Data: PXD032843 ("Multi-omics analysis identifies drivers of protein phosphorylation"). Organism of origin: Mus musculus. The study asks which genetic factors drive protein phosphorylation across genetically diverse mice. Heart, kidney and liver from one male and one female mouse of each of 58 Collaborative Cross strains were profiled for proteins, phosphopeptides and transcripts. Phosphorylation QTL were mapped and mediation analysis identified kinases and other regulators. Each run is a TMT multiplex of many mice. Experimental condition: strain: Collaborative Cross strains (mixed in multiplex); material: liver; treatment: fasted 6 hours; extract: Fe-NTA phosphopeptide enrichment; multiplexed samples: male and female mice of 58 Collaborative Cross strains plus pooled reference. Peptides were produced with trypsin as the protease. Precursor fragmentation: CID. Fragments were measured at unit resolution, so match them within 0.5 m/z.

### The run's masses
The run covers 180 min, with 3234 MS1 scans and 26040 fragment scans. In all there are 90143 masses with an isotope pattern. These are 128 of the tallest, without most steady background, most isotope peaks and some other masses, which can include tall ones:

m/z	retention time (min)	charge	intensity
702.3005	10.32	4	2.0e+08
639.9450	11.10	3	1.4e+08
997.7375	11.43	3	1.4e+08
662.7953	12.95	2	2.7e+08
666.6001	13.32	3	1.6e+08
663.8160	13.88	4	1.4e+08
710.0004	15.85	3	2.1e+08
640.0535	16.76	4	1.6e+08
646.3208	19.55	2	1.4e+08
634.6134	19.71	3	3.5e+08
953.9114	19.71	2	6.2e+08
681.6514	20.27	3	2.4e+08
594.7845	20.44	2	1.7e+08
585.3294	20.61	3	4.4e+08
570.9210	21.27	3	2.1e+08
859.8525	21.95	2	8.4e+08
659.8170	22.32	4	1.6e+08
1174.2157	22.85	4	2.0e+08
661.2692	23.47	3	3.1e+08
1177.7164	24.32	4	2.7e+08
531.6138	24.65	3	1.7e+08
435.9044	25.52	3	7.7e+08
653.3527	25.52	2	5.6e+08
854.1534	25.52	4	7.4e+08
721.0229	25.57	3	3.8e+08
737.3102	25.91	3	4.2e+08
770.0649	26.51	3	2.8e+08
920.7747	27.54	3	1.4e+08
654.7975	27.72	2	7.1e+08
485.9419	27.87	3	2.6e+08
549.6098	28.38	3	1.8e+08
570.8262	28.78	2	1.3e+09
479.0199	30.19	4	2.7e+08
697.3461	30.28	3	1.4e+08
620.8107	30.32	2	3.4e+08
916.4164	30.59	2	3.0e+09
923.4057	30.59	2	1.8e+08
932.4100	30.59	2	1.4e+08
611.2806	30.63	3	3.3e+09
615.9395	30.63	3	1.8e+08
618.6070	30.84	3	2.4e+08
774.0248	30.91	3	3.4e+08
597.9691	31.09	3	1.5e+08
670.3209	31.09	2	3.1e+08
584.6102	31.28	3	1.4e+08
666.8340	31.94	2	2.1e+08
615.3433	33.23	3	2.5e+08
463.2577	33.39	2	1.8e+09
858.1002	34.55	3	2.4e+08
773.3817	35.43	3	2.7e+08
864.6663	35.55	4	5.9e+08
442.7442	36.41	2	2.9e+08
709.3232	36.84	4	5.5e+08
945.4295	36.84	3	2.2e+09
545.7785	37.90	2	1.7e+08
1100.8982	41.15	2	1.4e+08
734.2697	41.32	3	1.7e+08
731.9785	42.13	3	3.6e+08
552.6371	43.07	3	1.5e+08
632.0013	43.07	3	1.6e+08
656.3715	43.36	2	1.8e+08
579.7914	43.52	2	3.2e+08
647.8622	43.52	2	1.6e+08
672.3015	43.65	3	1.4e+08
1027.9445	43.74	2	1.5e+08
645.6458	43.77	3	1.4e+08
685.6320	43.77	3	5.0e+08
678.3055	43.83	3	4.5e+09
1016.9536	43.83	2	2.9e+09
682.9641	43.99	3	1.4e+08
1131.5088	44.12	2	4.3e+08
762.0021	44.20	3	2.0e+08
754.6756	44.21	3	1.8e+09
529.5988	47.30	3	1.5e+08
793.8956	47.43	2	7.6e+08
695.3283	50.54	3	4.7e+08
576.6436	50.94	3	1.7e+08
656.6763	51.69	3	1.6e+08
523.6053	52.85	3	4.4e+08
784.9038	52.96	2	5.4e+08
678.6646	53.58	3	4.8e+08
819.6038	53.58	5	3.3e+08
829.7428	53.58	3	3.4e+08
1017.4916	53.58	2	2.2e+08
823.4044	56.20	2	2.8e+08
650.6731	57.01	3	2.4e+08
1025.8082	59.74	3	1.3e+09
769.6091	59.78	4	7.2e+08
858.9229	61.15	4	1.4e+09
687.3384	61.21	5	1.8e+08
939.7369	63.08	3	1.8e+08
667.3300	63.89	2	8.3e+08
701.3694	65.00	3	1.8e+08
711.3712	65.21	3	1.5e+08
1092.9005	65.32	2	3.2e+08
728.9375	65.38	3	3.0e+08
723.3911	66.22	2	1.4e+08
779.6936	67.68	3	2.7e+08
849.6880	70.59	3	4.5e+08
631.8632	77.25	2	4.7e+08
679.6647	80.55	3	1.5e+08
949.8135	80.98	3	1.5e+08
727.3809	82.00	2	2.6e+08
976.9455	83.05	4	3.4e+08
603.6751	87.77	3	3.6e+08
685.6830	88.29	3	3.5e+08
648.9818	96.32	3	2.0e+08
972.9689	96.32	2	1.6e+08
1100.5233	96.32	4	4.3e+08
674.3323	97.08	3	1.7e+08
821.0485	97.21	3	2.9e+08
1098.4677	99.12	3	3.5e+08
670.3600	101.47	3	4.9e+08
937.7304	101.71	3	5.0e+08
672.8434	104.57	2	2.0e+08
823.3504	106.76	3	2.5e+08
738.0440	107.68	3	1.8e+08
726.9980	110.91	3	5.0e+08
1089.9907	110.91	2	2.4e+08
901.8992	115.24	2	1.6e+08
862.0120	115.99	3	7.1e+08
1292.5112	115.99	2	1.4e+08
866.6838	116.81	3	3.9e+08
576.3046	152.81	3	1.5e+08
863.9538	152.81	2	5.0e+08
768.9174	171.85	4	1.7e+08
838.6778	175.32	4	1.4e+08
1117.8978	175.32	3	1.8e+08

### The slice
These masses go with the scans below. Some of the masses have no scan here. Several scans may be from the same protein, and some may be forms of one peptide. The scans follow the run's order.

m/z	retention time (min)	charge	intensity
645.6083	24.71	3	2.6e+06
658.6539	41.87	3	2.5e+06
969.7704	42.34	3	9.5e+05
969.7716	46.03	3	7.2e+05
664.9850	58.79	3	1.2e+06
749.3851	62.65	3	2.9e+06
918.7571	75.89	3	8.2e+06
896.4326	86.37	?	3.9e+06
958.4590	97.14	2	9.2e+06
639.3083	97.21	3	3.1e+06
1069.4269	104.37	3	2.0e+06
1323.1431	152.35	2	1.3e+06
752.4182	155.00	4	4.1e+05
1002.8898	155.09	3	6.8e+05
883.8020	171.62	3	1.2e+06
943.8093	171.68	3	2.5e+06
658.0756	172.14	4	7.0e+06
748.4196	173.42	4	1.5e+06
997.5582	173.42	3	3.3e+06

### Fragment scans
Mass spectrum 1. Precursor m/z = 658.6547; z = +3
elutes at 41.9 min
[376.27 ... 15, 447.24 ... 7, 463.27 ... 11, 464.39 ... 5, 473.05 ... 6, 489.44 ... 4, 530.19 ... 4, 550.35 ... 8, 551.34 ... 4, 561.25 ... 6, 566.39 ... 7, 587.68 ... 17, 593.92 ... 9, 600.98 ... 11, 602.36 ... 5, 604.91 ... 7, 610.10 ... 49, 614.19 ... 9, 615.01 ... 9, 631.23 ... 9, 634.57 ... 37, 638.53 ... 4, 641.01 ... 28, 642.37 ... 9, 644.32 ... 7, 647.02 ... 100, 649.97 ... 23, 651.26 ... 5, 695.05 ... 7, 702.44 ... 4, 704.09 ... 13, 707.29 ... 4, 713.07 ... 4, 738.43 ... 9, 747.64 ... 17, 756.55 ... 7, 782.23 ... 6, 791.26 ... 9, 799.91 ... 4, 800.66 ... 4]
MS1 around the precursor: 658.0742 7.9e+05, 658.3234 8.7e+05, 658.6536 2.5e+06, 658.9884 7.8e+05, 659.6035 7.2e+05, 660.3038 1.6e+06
Match: (+229.16)-SSSFGSVS(+79.97)TSSTSSK(+229.16)
Estimated confidence: 0.35
Other contenders: (+229.16)-SSSFGSVSTS(+79.97)STSSK(+229.16) (0.30); (+229.16)-SSSFGSVST(+79.97)SSTSSK(+229.16) (0.10); (+229.16)-SSSFGS(+79.97)VSTSSTSSK(+229.16) (0.10); something else (0.15)
The doubt is over which residue is modified.
Protein: Sorting nexin-16 (Snx16, Q8C080)
Peak annotations (top candidate): y1 (376.27), y2 (463.27), y3 (550.35), y5 (738.43), b14^2 (799.91), b10-H2O^2 (610.10), b13-H3PO4^2 (707.29), y2+i (464.39), y3+i (551.34)

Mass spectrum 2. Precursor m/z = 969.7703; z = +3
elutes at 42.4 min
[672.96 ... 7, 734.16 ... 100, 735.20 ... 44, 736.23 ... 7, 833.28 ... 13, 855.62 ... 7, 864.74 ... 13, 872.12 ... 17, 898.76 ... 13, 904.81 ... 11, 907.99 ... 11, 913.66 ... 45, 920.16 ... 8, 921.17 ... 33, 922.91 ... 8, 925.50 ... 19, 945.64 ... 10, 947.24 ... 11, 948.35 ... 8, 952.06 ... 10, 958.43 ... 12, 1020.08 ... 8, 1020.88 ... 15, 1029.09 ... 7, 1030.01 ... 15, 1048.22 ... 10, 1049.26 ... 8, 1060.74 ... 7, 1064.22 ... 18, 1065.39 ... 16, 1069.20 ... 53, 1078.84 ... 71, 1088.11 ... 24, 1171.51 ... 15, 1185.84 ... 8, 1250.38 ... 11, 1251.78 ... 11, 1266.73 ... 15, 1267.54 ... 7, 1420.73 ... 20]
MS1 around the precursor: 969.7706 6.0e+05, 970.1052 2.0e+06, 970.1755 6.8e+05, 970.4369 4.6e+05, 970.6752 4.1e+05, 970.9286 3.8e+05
Match: (+229.16)-SPSEESTTTTS(+79.97)PESISGSVPSSGSSGR
Estimated confidence: 0.45
Other contenders: (+229.16)-SPSEESTTTTSPES(+79.97)ISGSVPSSGSSGR (0.15); (+229.16)-SPSEESTTTTSPESIS(+79.97)GSVPSSGSSGR (0.05); (+229.16)-SPSEESTTTTSPESISGS(+79.97)VPSSGSSGR (0.05); something else (0.30)
The doubt is over which residue is modified.
Protein: UV excision repair protein RAD23 homolog A (Rad23a, P54726), if the peptide is right
Peak annotations (top candidate): y8 (734.16), y9 (833.28), y10 (920.16), y12 (1064.22), b7 (947.24), b8 (1048.22), b10 (1250.38), b23^2 (1251.78), y8+i (735.20), b7+i (948.35), b8+i (1049.26)

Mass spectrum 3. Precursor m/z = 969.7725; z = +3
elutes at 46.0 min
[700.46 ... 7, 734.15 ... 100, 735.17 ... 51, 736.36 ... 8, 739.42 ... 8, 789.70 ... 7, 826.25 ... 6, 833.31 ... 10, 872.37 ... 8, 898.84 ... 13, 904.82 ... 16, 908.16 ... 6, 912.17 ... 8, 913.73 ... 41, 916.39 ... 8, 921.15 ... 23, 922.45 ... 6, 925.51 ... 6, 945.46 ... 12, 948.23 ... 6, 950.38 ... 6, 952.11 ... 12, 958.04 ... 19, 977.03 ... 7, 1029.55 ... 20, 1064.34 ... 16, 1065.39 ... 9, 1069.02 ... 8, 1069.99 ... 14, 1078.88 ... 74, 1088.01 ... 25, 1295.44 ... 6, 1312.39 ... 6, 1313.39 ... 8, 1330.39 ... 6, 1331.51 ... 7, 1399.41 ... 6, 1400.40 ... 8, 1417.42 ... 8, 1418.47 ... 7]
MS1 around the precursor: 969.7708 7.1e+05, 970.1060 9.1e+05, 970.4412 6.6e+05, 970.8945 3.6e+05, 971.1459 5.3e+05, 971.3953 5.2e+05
Match: (+229.16)-S(+79.97)PSEESTTTTSPESISGSVPSSGSSGR
Estimated confidence: 0.20
Other contenders: (+229.16)-SPS(+79.97)EESTTTTSPESISGSVPSSGSSGR (0.10); (+229.16)-SPSEES(+79.97)TTTTSPESISGSVPSSGSSGR (0.10); (+229.16)-SPSEESTTTTS(+79.97)PESISGSVPSSGSSGR (0.10); something else (0.50)
The doubt is over which residue is modified.
Protein: UV excision repair protein RAD23 homolog A (Rad23a, P54726), if the peptide is right
Peak annotations (top candidate): y8 (734.15), y9 (833.31), y12 (1064.34), b10 (1330.39), b11 (1417.42), b15^2 (922.45), b6-H2O (908.16), b10-H2O (1312.39), b11-H2O (1399.41), b15-H2O^2 (913.73), b17-H3PO4^2 (945.46), y8+i (735.17), y12+i (1065.39), b11+i (1418.47)

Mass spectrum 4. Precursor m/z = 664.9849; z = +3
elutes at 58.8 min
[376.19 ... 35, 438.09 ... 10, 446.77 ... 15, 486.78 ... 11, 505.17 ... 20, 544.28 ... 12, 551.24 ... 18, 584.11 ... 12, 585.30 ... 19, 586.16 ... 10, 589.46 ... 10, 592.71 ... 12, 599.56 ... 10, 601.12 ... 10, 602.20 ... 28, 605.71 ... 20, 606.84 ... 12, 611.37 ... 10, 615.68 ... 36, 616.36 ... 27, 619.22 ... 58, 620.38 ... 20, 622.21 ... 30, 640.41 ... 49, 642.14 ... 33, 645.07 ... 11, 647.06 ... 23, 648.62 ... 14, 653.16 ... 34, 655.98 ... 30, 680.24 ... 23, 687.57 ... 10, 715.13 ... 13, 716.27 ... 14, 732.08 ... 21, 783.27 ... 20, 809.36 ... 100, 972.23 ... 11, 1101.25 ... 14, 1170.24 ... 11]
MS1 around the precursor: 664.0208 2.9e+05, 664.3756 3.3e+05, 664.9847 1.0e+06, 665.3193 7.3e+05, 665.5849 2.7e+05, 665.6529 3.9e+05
Match: (+229.16)-SS(+79.97)PVEYEC(+57.02)INEK(+229.16)
Estimated confidence: 0.85
Other contenders: (+229.16)-S(+79.97)SPVEYEC(+57.02)INEK(+229.16) (0.10)
The doubt is over which residue is modified.
Protein: Copine-3 (Cpne3, Q8BT60)
Peak annotations (top candidate): y1 (376.19), y2 (505.17), y3 (619.22), y5^2 (446.77), y7^2 (592.71), b4 (680.24), b6 (972.23), b6^2 (486.78), b7 (1101.25), b7^2 (551.24), b9^2 (687.57), b11^2 (809.36), y3-NH3 (602.20), b8-H2O^2 (622.21), y3+i (620.38)

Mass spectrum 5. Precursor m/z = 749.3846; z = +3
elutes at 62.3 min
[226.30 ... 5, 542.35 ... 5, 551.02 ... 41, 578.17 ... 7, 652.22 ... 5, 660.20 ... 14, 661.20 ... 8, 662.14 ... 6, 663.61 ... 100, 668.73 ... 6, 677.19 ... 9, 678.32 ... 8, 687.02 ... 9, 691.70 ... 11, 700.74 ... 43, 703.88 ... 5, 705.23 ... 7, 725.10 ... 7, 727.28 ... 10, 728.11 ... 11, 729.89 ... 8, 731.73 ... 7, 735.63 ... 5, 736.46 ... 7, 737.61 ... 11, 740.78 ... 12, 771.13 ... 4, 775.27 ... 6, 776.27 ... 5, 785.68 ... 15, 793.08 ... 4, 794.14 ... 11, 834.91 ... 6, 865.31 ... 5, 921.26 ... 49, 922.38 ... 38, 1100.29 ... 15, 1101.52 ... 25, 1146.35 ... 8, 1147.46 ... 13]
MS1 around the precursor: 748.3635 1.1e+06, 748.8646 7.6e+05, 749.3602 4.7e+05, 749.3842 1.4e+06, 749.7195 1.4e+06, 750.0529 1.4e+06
Match: (+229.16)-VS(+79.97)PSIQPQPQSQPTSLSR
Estimated confidence: 0.55
Other contenders: something else (0.45)
Protein: Tensin-1 (Tns1, E9Q0S6), if the peptide is right
Peak annotations: y6 (660.20), y10 (1100.29), y10^2 (551.02), y12^2 (663.61), y13^2 (727.28), b6 (921.26), b8 (1146.35), b11^2 (729.89), b12^2 (794.14), y7-NH3 (771.13), b10-H2O^2 (677.19), a4 (652.22), y6+i (661.20)

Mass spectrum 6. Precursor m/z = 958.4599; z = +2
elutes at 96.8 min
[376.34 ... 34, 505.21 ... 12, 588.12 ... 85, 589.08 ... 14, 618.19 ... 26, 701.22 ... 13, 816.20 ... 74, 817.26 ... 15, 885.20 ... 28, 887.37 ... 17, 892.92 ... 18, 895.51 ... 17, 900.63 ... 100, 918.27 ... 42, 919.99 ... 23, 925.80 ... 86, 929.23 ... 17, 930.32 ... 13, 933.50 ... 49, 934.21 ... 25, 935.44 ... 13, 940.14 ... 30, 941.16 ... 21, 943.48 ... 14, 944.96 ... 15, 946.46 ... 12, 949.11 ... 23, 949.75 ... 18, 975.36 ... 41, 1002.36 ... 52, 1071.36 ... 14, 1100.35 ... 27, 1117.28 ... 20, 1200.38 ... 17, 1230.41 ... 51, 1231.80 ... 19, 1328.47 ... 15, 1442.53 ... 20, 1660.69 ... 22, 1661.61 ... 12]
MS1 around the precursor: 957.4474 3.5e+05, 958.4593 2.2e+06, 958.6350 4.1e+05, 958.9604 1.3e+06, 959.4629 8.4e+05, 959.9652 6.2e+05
Match: (+229.16)-ENDLDS(+79.97)WELEK(+229.16)
Estimated confidence: 0.99
Other contenders: -
Protein: C2 domain-containing protein 2 (C2cd2, E9Q3C1)
Peak annotations: y1 (376.34), y2 (505.21), y3 (618.19), y5 (933.50), y6 (1100.35), y8 (1328.47), b3 (588.12), b4 (701.22), b5 (816.20), y6-H3PO4 (1002.36), y7-H3PO4 (1117.28), y8-H3PO4 (1230.41), b6-H3PO4 (885.20), b7-H3PO4 (1071.36), b8-H3PO4 (1200.38), b10-H3PO4 (1442.53), precursor-H2O^2 (949.11), b3+i (589.08), b5+i (817.26)

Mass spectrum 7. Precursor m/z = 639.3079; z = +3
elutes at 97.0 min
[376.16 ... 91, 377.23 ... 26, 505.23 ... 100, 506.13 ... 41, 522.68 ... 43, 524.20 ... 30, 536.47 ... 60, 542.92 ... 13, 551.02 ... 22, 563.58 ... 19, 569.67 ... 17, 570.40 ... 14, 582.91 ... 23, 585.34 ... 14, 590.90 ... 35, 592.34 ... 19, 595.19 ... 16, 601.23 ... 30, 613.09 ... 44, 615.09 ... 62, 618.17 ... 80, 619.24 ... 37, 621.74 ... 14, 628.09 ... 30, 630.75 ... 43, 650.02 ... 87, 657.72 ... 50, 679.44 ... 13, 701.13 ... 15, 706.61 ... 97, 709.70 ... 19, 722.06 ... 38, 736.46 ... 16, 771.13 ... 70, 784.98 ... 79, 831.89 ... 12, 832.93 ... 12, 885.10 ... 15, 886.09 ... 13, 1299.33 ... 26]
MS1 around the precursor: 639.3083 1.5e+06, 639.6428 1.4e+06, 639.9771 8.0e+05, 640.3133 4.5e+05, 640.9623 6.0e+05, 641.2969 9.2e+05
The same neutral mass as scan 6, in a different charge state and at about the same time. Recurring here: that scan's b4, y1, y2 and y3.
Match: (+229.16)-ENDLDS(+79.97)WELEK(+229.16)
Estimated confidence: 0.99
Other contenders: -
Protein: C2 domain-containing protein 2 (C2cd2, E9Q3C1)
Peak annotations: y1 (376.16), y2 (505.23), y3 (618.17), y6^2 (551.02), b4 (701.13), b7^2 (585.34), b8^2 (650.02), b9^2 (706.61), b10^2 (771.13), b7-H3PO4^2 (536.47), y3-NH3 or b8-H3PO4^2 (601.23), y9^2 or b10-H3PO4^2 (722.06), y1+i (377.23), y2+i (506.13), y3+i (619.24)

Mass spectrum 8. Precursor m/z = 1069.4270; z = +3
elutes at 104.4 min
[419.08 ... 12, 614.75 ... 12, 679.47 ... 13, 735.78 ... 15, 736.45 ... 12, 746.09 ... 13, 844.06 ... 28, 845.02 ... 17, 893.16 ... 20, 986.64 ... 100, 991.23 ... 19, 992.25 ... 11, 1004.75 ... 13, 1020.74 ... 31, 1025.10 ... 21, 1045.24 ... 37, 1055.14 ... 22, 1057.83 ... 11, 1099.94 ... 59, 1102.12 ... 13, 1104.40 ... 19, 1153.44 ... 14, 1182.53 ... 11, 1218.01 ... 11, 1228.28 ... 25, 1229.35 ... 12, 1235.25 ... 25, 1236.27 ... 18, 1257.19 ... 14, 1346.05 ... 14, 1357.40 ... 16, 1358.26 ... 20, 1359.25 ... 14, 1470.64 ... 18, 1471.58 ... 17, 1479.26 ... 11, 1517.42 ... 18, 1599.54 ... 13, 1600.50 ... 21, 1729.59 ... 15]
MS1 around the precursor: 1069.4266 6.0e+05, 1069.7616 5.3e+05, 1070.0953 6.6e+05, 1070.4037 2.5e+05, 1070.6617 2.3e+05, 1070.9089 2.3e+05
Match: (+229.16)-TYEDM(+15.99)TLEELEENEDEFS(+79.97)EEDER
Estimated confidence: 0.90
Other contenders: -
Protein: Phosducin-like protein 3 (Pdcl3, Q8BVF2)
Peak annotations: y3 (419.08), y6 (844.06), y7 (991.23), y9 (1235.25), b8 (1228.28), b8^2 (614.75), b9 (1357.40), b9^2 (679.47), b10 (1470.64), b10^2 (735.78), b11 (1599.54), b14^2 (986.64), y6-H3PO4 (746.09), y7-H3PO4 (893.16), y16-H2O^2 (1045.24), b16-H2O^2 or b16-NH3^2 (1099.94), y6+i (845.02), y7+i (992.25), b8+i (1229.35), y9+i (1236.27), b10+i (1471.58)

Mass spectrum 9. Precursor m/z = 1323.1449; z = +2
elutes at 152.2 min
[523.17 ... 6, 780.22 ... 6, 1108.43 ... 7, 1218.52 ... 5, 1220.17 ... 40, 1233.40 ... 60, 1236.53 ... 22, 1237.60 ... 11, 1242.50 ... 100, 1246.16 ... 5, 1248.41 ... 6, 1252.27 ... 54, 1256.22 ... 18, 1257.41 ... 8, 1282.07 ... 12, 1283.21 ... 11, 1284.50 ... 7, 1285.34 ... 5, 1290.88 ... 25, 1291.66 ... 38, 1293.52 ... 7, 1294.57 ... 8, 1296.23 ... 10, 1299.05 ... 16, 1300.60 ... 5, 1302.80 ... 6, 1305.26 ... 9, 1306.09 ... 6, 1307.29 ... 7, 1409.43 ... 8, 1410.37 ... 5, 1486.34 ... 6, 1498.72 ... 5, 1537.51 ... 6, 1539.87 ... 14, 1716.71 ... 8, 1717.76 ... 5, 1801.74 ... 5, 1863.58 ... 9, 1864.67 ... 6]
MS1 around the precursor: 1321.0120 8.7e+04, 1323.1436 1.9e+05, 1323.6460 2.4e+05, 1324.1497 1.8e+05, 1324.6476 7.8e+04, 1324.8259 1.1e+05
Match: (+229.16)-ATS(+79.97)NVFAM(+15.99)FDQSQIQEFK(+229.16)
Estimated confidence: 0.60
Other contenders: (+229.16)-AT(+79.97)SNVFAM(+15.99)FDQSQIQEFK(+229.16) (0.30)
The doubt is over which residue is modified.
Protein: Myosin, light chain 12A, regulatory, non-sarcomeric (Myl12a, Q6ZWQ9) (or a close relative)
Peak annotations (top candidate): y2 (523.17), y4 (780.22), y7 (1108.43), y8 (1236.53), y10 (1498.72), y12 (1716.71), y13 (1863.58), b9 (1294.57), b10 (1409.43), b11 (1537.51), y8-H2O (1218.52), y8+i (1237.60), b10+i (1410.37), y12+i (1717.76), y13+i (1864.67)

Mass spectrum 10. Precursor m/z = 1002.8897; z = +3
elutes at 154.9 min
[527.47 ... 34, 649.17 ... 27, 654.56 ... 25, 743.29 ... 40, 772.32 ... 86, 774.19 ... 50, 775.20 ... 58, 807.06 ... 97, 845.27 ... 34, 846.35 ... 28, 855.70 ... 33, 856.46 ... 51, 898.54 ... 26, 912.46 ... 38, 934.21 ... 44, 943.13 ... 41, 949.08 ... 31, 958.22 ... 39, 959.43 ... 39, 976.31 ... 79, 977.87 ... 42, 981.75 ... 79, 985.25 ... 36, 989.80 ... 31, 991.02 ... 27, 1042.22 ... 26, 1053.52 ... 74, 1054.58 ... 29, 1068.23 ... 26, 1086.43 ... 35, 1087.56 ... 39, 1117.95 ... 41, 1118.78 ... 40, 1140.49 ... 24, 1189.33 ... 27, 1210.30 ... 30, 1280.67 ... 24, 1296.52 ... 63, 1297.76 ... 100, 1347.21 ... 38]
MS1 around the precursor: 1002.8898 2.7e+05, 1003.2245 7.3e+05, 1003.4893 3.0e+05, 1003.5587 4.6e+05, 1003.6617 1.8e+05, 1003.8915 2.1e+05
Match: (+229.16)-K(+229.16)VS(+79.97)LVLEQM(+15.99)QPLGALAGQAELTR
Estimated confidence: 0.90
Other contenders: -
Protein: Isoform 2 of Cingulin (Cgn, P59242-2)
Peak annotations: y7 (774.19), y8 (845.27), y9 (958.22), y11 (1086.43), y13 (1296.52), y13^2 (649.17), y22^2 (1210.30), b7^2 (654.56), b13^2 (989.80), b16-H3PO4^2 (1068.23), b10^2 or b11-H3PO4^2 (855.70)

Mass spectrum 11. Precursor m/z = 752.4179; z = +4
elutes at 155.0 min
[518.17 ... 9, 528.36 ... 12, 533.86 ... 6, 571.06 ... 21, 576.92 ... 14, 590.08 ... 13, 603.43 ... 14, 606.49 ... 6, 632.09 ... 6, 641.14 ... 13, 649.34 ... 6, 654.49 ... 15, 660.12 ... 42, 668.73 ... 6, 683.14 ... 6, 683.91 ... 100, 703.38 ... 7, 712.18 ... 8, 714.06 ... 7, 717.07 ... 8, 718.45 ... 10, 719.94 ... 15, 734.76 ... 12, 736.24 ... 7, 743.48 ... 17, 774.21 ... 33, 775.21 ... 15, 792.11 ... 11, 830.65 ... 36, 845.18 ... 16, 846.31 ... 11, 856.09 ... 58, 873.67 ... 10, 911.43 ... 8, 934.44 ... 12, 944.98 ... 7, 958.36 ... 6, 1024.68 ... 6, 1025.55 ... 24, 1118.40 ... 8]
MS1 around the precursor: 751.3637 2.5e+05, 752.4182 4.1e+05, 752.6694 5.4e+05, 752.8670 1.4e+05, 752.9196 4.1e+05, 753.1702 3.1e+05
Same neutral mass as scan 10, in a different charge state and at about the same time. The peaks in common include scan 10's b7^2, y7, y8 and y9.
Match: (+229.16)-K(+229.16)VS(+79.97)LVLEQM(+15.99)QPLGALAGQAELTR
Estimated confidence: 0.90
Other contenders: -
Protein: Isoform 2 of Cingulin (Cgn, P59242-2)
Peak annotations: y4 (518.17), y6 (717.07), y7 (774.21), y8 (845.18), y9 (958.36), b6^2 (590.08), b7^2 (654.49), b8^2 (718.45), b9^2 (792.11), b10^2 (856.09), y5-H2O (571.06), y7+i (775.21), y8+i (846.31)

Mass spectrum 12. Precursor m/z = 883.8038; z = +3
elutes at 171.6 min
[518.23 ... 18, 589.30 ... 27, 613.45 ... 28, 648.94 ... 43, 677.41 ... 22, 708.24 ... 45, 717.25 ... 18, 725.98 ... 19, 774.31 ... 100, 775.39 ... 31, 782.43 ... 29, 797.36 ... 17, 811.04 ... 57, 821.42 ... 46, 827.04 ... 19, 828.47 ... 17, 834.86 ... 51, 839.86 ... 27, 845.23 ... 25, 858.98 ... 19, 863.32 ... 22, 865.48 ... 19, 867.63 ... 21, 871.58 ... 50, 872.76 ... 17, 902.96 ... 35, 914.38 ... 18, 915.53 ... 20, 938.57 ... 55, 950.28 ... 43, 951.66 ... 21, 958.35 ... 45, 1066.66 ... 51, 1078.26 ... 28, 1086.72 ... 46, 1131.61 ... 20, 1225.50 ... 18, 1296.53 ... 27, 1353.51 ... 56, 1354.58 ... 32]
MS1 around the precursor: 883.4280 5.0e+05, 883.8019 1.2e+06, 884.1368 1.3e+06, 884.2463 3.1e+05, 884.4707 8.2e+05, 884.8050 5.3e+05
Relative to scan 11, this peptide measures about 357.25 Da lighter. The peaks in common include scan 11's y4, y6, y7, y8 and y9. Shifted by that mass, divided by the ion's charge: scan 11's b9^2 to 613.45 (b8^2 here).
Match: (+229.16)-VS(+79.97)LVLEQM(+15.99)QPLGALAGQAELTR
Estimated confidence: 0.99
Other contenders: -
Protein: Isoform 2 of Cingulin (Cgn, P59242-2)
Peak annotations: y4 (518.23), y5 (589.30), y6 (717.25), y7 (774.31), y8 (845.23), y9 (958.35), y13 (1296.53), y13^2 (648.94), b4 (708.24), b5 (821.42), b6 (950.28), b7 (1078.26), b8 (1225.50), b8^2 (613.45), b9 (1353.51), b10^2 (725.98), b11^2 (782.43), b12^2 (811.04), b14^2 (902.96), b15^2 (938.57), b18^2 (1066.66), b13-H3PO4^2 (797.36), y7+i (775.39), b9+i (1354.58)

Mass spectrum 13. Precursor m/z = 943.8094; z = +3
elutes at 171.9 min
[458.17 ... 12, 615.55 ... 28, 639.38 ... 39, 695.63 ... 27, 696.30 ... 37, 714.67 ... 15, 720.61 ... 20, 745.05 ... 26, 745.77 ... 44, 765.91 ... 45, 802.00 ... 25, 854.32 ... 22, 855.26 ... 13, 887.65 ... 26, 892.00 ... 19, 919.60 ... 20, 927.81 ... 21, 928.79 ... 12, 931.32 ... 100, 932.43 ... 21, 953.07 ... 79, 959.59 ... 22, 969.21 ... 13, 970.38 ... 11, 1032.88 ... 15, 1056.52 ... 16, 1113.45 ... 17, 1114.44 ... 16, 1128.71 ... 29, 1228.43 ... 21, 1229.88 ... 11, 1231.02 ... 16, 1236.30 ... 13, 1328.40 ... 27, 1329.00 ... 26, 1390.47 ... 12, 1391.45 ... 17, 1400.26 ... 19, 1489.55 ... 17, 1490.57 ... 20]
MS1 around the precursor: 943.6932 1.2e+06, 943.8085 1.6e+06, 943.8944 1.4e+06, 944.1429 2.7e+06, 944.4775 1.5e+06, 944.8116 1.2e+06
Match: (+229.16)-TFSSS(+79.97)DTELLVLNGSDPVAEVAIR
Estimated confidence: 0.25
Other contenders: (+229.16)-TFS(+79.97)SSDTELLVLNGSDPVAEVAIR (0.20); (+229.16)-TFSS(+79.97)SDTELLVLNGSDPVAEVAIR (0.20); (+229.16)-T(+79.97)FSSSDTELLVLNGSDPVAEVAIR (0.10); something else (0.25)
The doubt is over which residue is modified.
Protein: C2 domain-containing protein 2 (C2cd2, E9Q3C1), if the peptide is right
Peak annotations (top candidate): y4 (458.17), y8 (854.32), y10 (1056.52), y11 (1113.45), y14^2 (720.61), b9^2 (639.38), b10 (1390.47), b11 (1489.55), b12^2 (802.00), b14^2 (887.65), b15^2 (931.32), b21^2 (1236.30), b23^2 (1328.40), b10^2 or b11-H3PO4^2 (696.30), y8+i (855.26)

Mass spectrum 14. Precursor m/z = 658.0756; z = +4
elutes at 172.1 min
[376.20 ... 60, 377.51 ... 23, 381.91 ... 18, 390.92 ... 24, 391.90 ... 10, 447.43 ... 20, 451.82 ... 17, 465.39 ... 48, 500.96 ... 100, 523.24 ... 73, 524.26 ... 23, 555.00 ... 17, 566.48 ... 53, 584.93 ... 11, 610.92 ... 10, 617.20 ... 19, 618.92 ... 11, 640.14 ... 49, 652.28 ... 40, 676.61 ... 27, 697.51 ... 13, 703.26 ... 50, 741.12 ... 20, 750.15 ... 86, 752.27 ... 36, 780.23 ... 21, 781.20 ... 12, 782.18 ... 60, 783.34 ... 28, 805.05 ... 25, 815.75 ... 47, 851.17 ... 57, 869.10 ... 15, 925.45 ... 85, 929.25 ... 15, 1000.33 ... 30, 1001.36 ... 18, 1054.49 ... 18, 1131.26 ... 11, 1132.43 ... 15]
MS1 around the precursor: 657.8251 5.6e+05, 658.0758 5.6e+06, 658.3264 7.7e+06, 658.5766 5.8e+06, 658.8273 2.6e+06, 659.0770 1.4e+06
Match: (+229.16)-ATS(+79.97)NVFAMFDQSQIQEFK(+229.16)
Estimated confidence: 0.70
Other contenders: (+229.16)-AT(+79.97)SNVFAMFDQSQIQEFK(+229.16) (0.30)
The doubt is over which residue is modified.
Protein: Myosin, light chain 12A, regulatory, non-sarcomeric (Myl12a, Q6ZWQ9) (or a close relative)
Peak annotations (top candidate): y1 (376.20), y2 (523.24), y3 (652.28), y4 (780.23), y4^2 (390.92), y5^2 (447.43), y7^2 (555.00), y8^2 (618.92), y9^2 (676.61), y10^2 (750.15), y11^2 (815.75), y12^2 (851.17), b5 (782.18), b6 (929.25), b7 (1000.33), b8 (1131.26), b9^2 (640.14), b10^2 (697.51), b12^2 (805.05), b13^2 (869.10), b14^2 (925.45), b11-H2O^2 (752.27), y2+i (524.26), y4+i (781.20), b5+i (783.34), b7+i (1001.36)

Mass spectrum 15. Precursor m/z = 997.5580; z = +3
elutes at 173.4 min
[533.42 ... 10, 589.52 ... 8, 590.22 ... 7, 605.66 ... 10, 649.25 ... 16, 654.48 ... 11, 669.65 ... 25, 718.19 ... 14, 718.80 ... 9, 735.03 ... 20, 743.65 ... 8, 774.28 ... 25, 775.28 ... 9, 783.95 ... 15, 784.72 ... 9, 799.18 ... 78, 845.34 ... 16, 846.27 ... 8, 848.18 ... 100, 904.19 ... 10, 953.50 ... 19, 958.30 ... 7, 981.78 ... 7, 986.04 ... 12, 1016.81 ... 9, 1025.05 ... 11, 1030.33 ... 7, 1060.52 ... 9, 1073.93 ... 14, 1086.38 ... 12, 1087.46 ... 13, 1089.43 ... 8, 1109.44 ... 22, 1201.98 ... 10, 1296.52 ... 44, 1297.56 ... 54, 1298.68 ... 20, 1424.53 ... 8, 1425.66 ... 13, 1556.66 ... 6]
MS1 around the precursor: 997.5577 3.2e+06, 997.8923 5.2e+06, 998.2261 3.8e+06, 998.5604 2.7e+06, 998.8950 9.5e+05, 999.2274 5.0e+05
Against scan 11, this peptide measures about 15.99 Da lighter. Shared peaks include that scan's b6^2, b7^2, b8^2, y7, y8 and y9. Shifted by that mass, divided by the ion's charge: scan 11's b9^2 to 783.95, b10^2 to 848.18.
Match: (+229.16)-K(+229.16)VS(+79.97)LVLEQMQPLGALAGQAELTR
Estimated confidence: 0.99
Other contenders: -
Protein: Isoform 2 of Cingulin (Cgn, P59242-2)
Peak annotations: y7 (774.28), y8 (845.34), y9 (958.30), y11 (1086.38), y13 (1296.52), y13^2 (649.25), y14 (1424.53), b5^2 (533.42), b6^2 (590.22), b7^2 (654.48), b8^2 (718.19), b9^2 (783.95), b10^2 (848.18), b12^2 (953.50), b13^2 (981.78), b14^2 (1016.81), b15^2 (1073.93), b16^2 (1109.44), b18^2 (1201.98), b7-H3PO4^2 (605.66), b8-H3PO4^2 (669.65), b9-H3PO4^2 (735.03), b10-H3PO4^2 (799.18), b12-H3PO4^2 (904.19), b15-H3PO4^2 (1025.05), y20-H2O^2 or b16-H3PO4^2 (1060.52), y7+i (775.28), y8+i (846.27)

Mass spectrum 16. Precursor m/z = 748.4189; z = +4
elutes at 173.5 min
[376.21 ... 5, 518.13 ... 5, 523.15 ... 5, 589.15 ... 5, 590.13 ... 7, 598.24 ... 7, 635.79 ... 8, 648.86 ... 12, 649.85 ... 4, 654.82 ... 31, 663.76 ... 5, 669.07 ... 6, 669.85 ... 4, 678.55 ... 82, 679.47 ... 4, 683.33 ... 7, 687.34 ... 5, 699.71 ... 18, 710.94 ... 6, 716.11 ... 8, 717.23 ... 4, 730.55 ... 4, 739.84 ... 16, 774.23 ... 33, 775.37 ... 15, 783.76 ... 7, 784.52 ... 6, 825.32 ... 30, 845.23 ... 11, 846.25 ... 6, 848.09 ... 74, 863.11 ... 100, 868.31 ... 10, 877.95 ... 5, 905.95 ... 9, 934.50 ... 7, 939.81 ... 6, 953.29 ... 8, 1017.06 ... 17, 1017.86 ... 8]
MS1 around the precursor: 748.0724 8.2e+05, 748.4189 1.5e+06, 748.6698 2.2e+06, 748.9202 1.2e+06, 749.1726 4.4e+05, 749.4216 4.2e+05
Same neutral mass as scan 15, at another charge and at about the same time. Shared peaks include scan 15's b7^2, b12^2, b14^2, y7, y8 and y13^2.
Match: (+229.16)-K(+229.16)VS(+79.97)LVLEQMQPLGALAGQAELTR
Estimated confidence: 0.99
Other contenders: -
Protein: Isoform 2 of Cingulin (Cgn, P59242-2)
Peak annotations: y7 (774.23), y8 (845.23), y13^2 (648.86), b7^2 (654.82), b12^2 (953.29), b14^2 (1017.06), y7+i (775.37), y8+i (846.25)

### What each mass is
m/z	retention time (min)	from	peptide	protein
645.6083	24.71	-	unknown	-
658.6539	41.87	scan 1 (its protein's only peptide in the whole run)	(+229.16)-SSSFGSVS(+79.97)TSSTSSK(+229.16) (site uncertain)	Snx16 (rests on one peptide)
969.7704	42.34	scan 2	(+229.16)-SPSEESTTTTS(+79.97)PESISGSVPSSGSSGR (only a guess)	Rad23a, if the peptide is right
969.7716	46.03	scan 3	(+229.16)-S(+79.97)PSEESTTTTSPESISGSVPSSGSSGR (only a guess)	Rad23a, if the peptide is right
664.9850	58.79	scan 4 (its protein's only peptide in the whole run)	(+229.16)-SS(+79.97)PVEYEC(+57.02)INEK(+229.16) (site uncertain)	Cpne3 (rests on one peptide)
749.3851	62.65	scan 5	(+229.16)-VS(+79.97)PSIQPQPQSQPTSLSR (uncertain)	Tns1, if the peptide is right
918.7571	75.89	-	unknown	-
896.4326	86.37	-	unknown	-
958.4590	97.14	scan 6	(+229.16)-ENDLDS(+79.97)WELEK(+229.16)	C2cd2
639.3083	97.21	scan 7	(+229.16)-ENDLDS(+79.97)WELEK(+229.16)	C2cd2
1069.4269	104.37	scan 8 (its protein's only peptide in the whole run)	(+229.16)-TYEDM(+15.99)TLEELEENEDEFS(+79.97)EEDER	Pdcl3 (rests on one peptide)
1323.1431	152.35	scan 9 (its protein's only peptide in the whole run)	(+229.16)-ATS(+79.97)NVFAM(+15.99)FDQSQIQEFK(+229.16) (site uncertain)	Myl12a (or a close relative) (rests on one peptide)
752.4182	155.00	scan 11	(+229.16)-K(+229.16)VS(+79.97)LVLEQM(+15.99)QPLGALAGQAELTR	Cgn
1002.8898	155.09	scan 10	(+229.16)-K(+229.16)VS(+79.97)LVLEQM(+15.99)QPLGALAGQAELTR	Cgn
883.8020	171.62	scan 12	(+229.16)-VS(+79.97)LVLEQM(+15.99)QPLGALAGQAELTR	Cgn
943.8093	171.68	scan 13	(+229.16)-TFSSS(+79.97)DTELLVLNGSDPVAEVAIR (only a guess)	C2cd2, if the peptide is right
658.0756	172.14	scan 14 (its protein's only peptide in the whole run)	(+229.16)-ATS(+79.97)NVFAMFDQSQIQEFK(+229.16) (site uncertain)	Myl12a (or a close relative) (rests on one peptide)
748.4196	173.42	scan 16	(+229.16)-K(+229.16)VS(+79.97)LVLEQMQPLGALAGQAELTR	Cgn
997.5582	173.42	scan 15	(+229.16)-K(+229.16)VS(+79.97)LVLEQMQPLGALAGQAELTR	Cgn

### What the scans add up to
- Scans 10, 11, 12, 15 and 16: 2 peptides of Isoform 2 of Cingulin (Cgn, P59242-2). These scans cover residues 324-346 of its 1183 residues.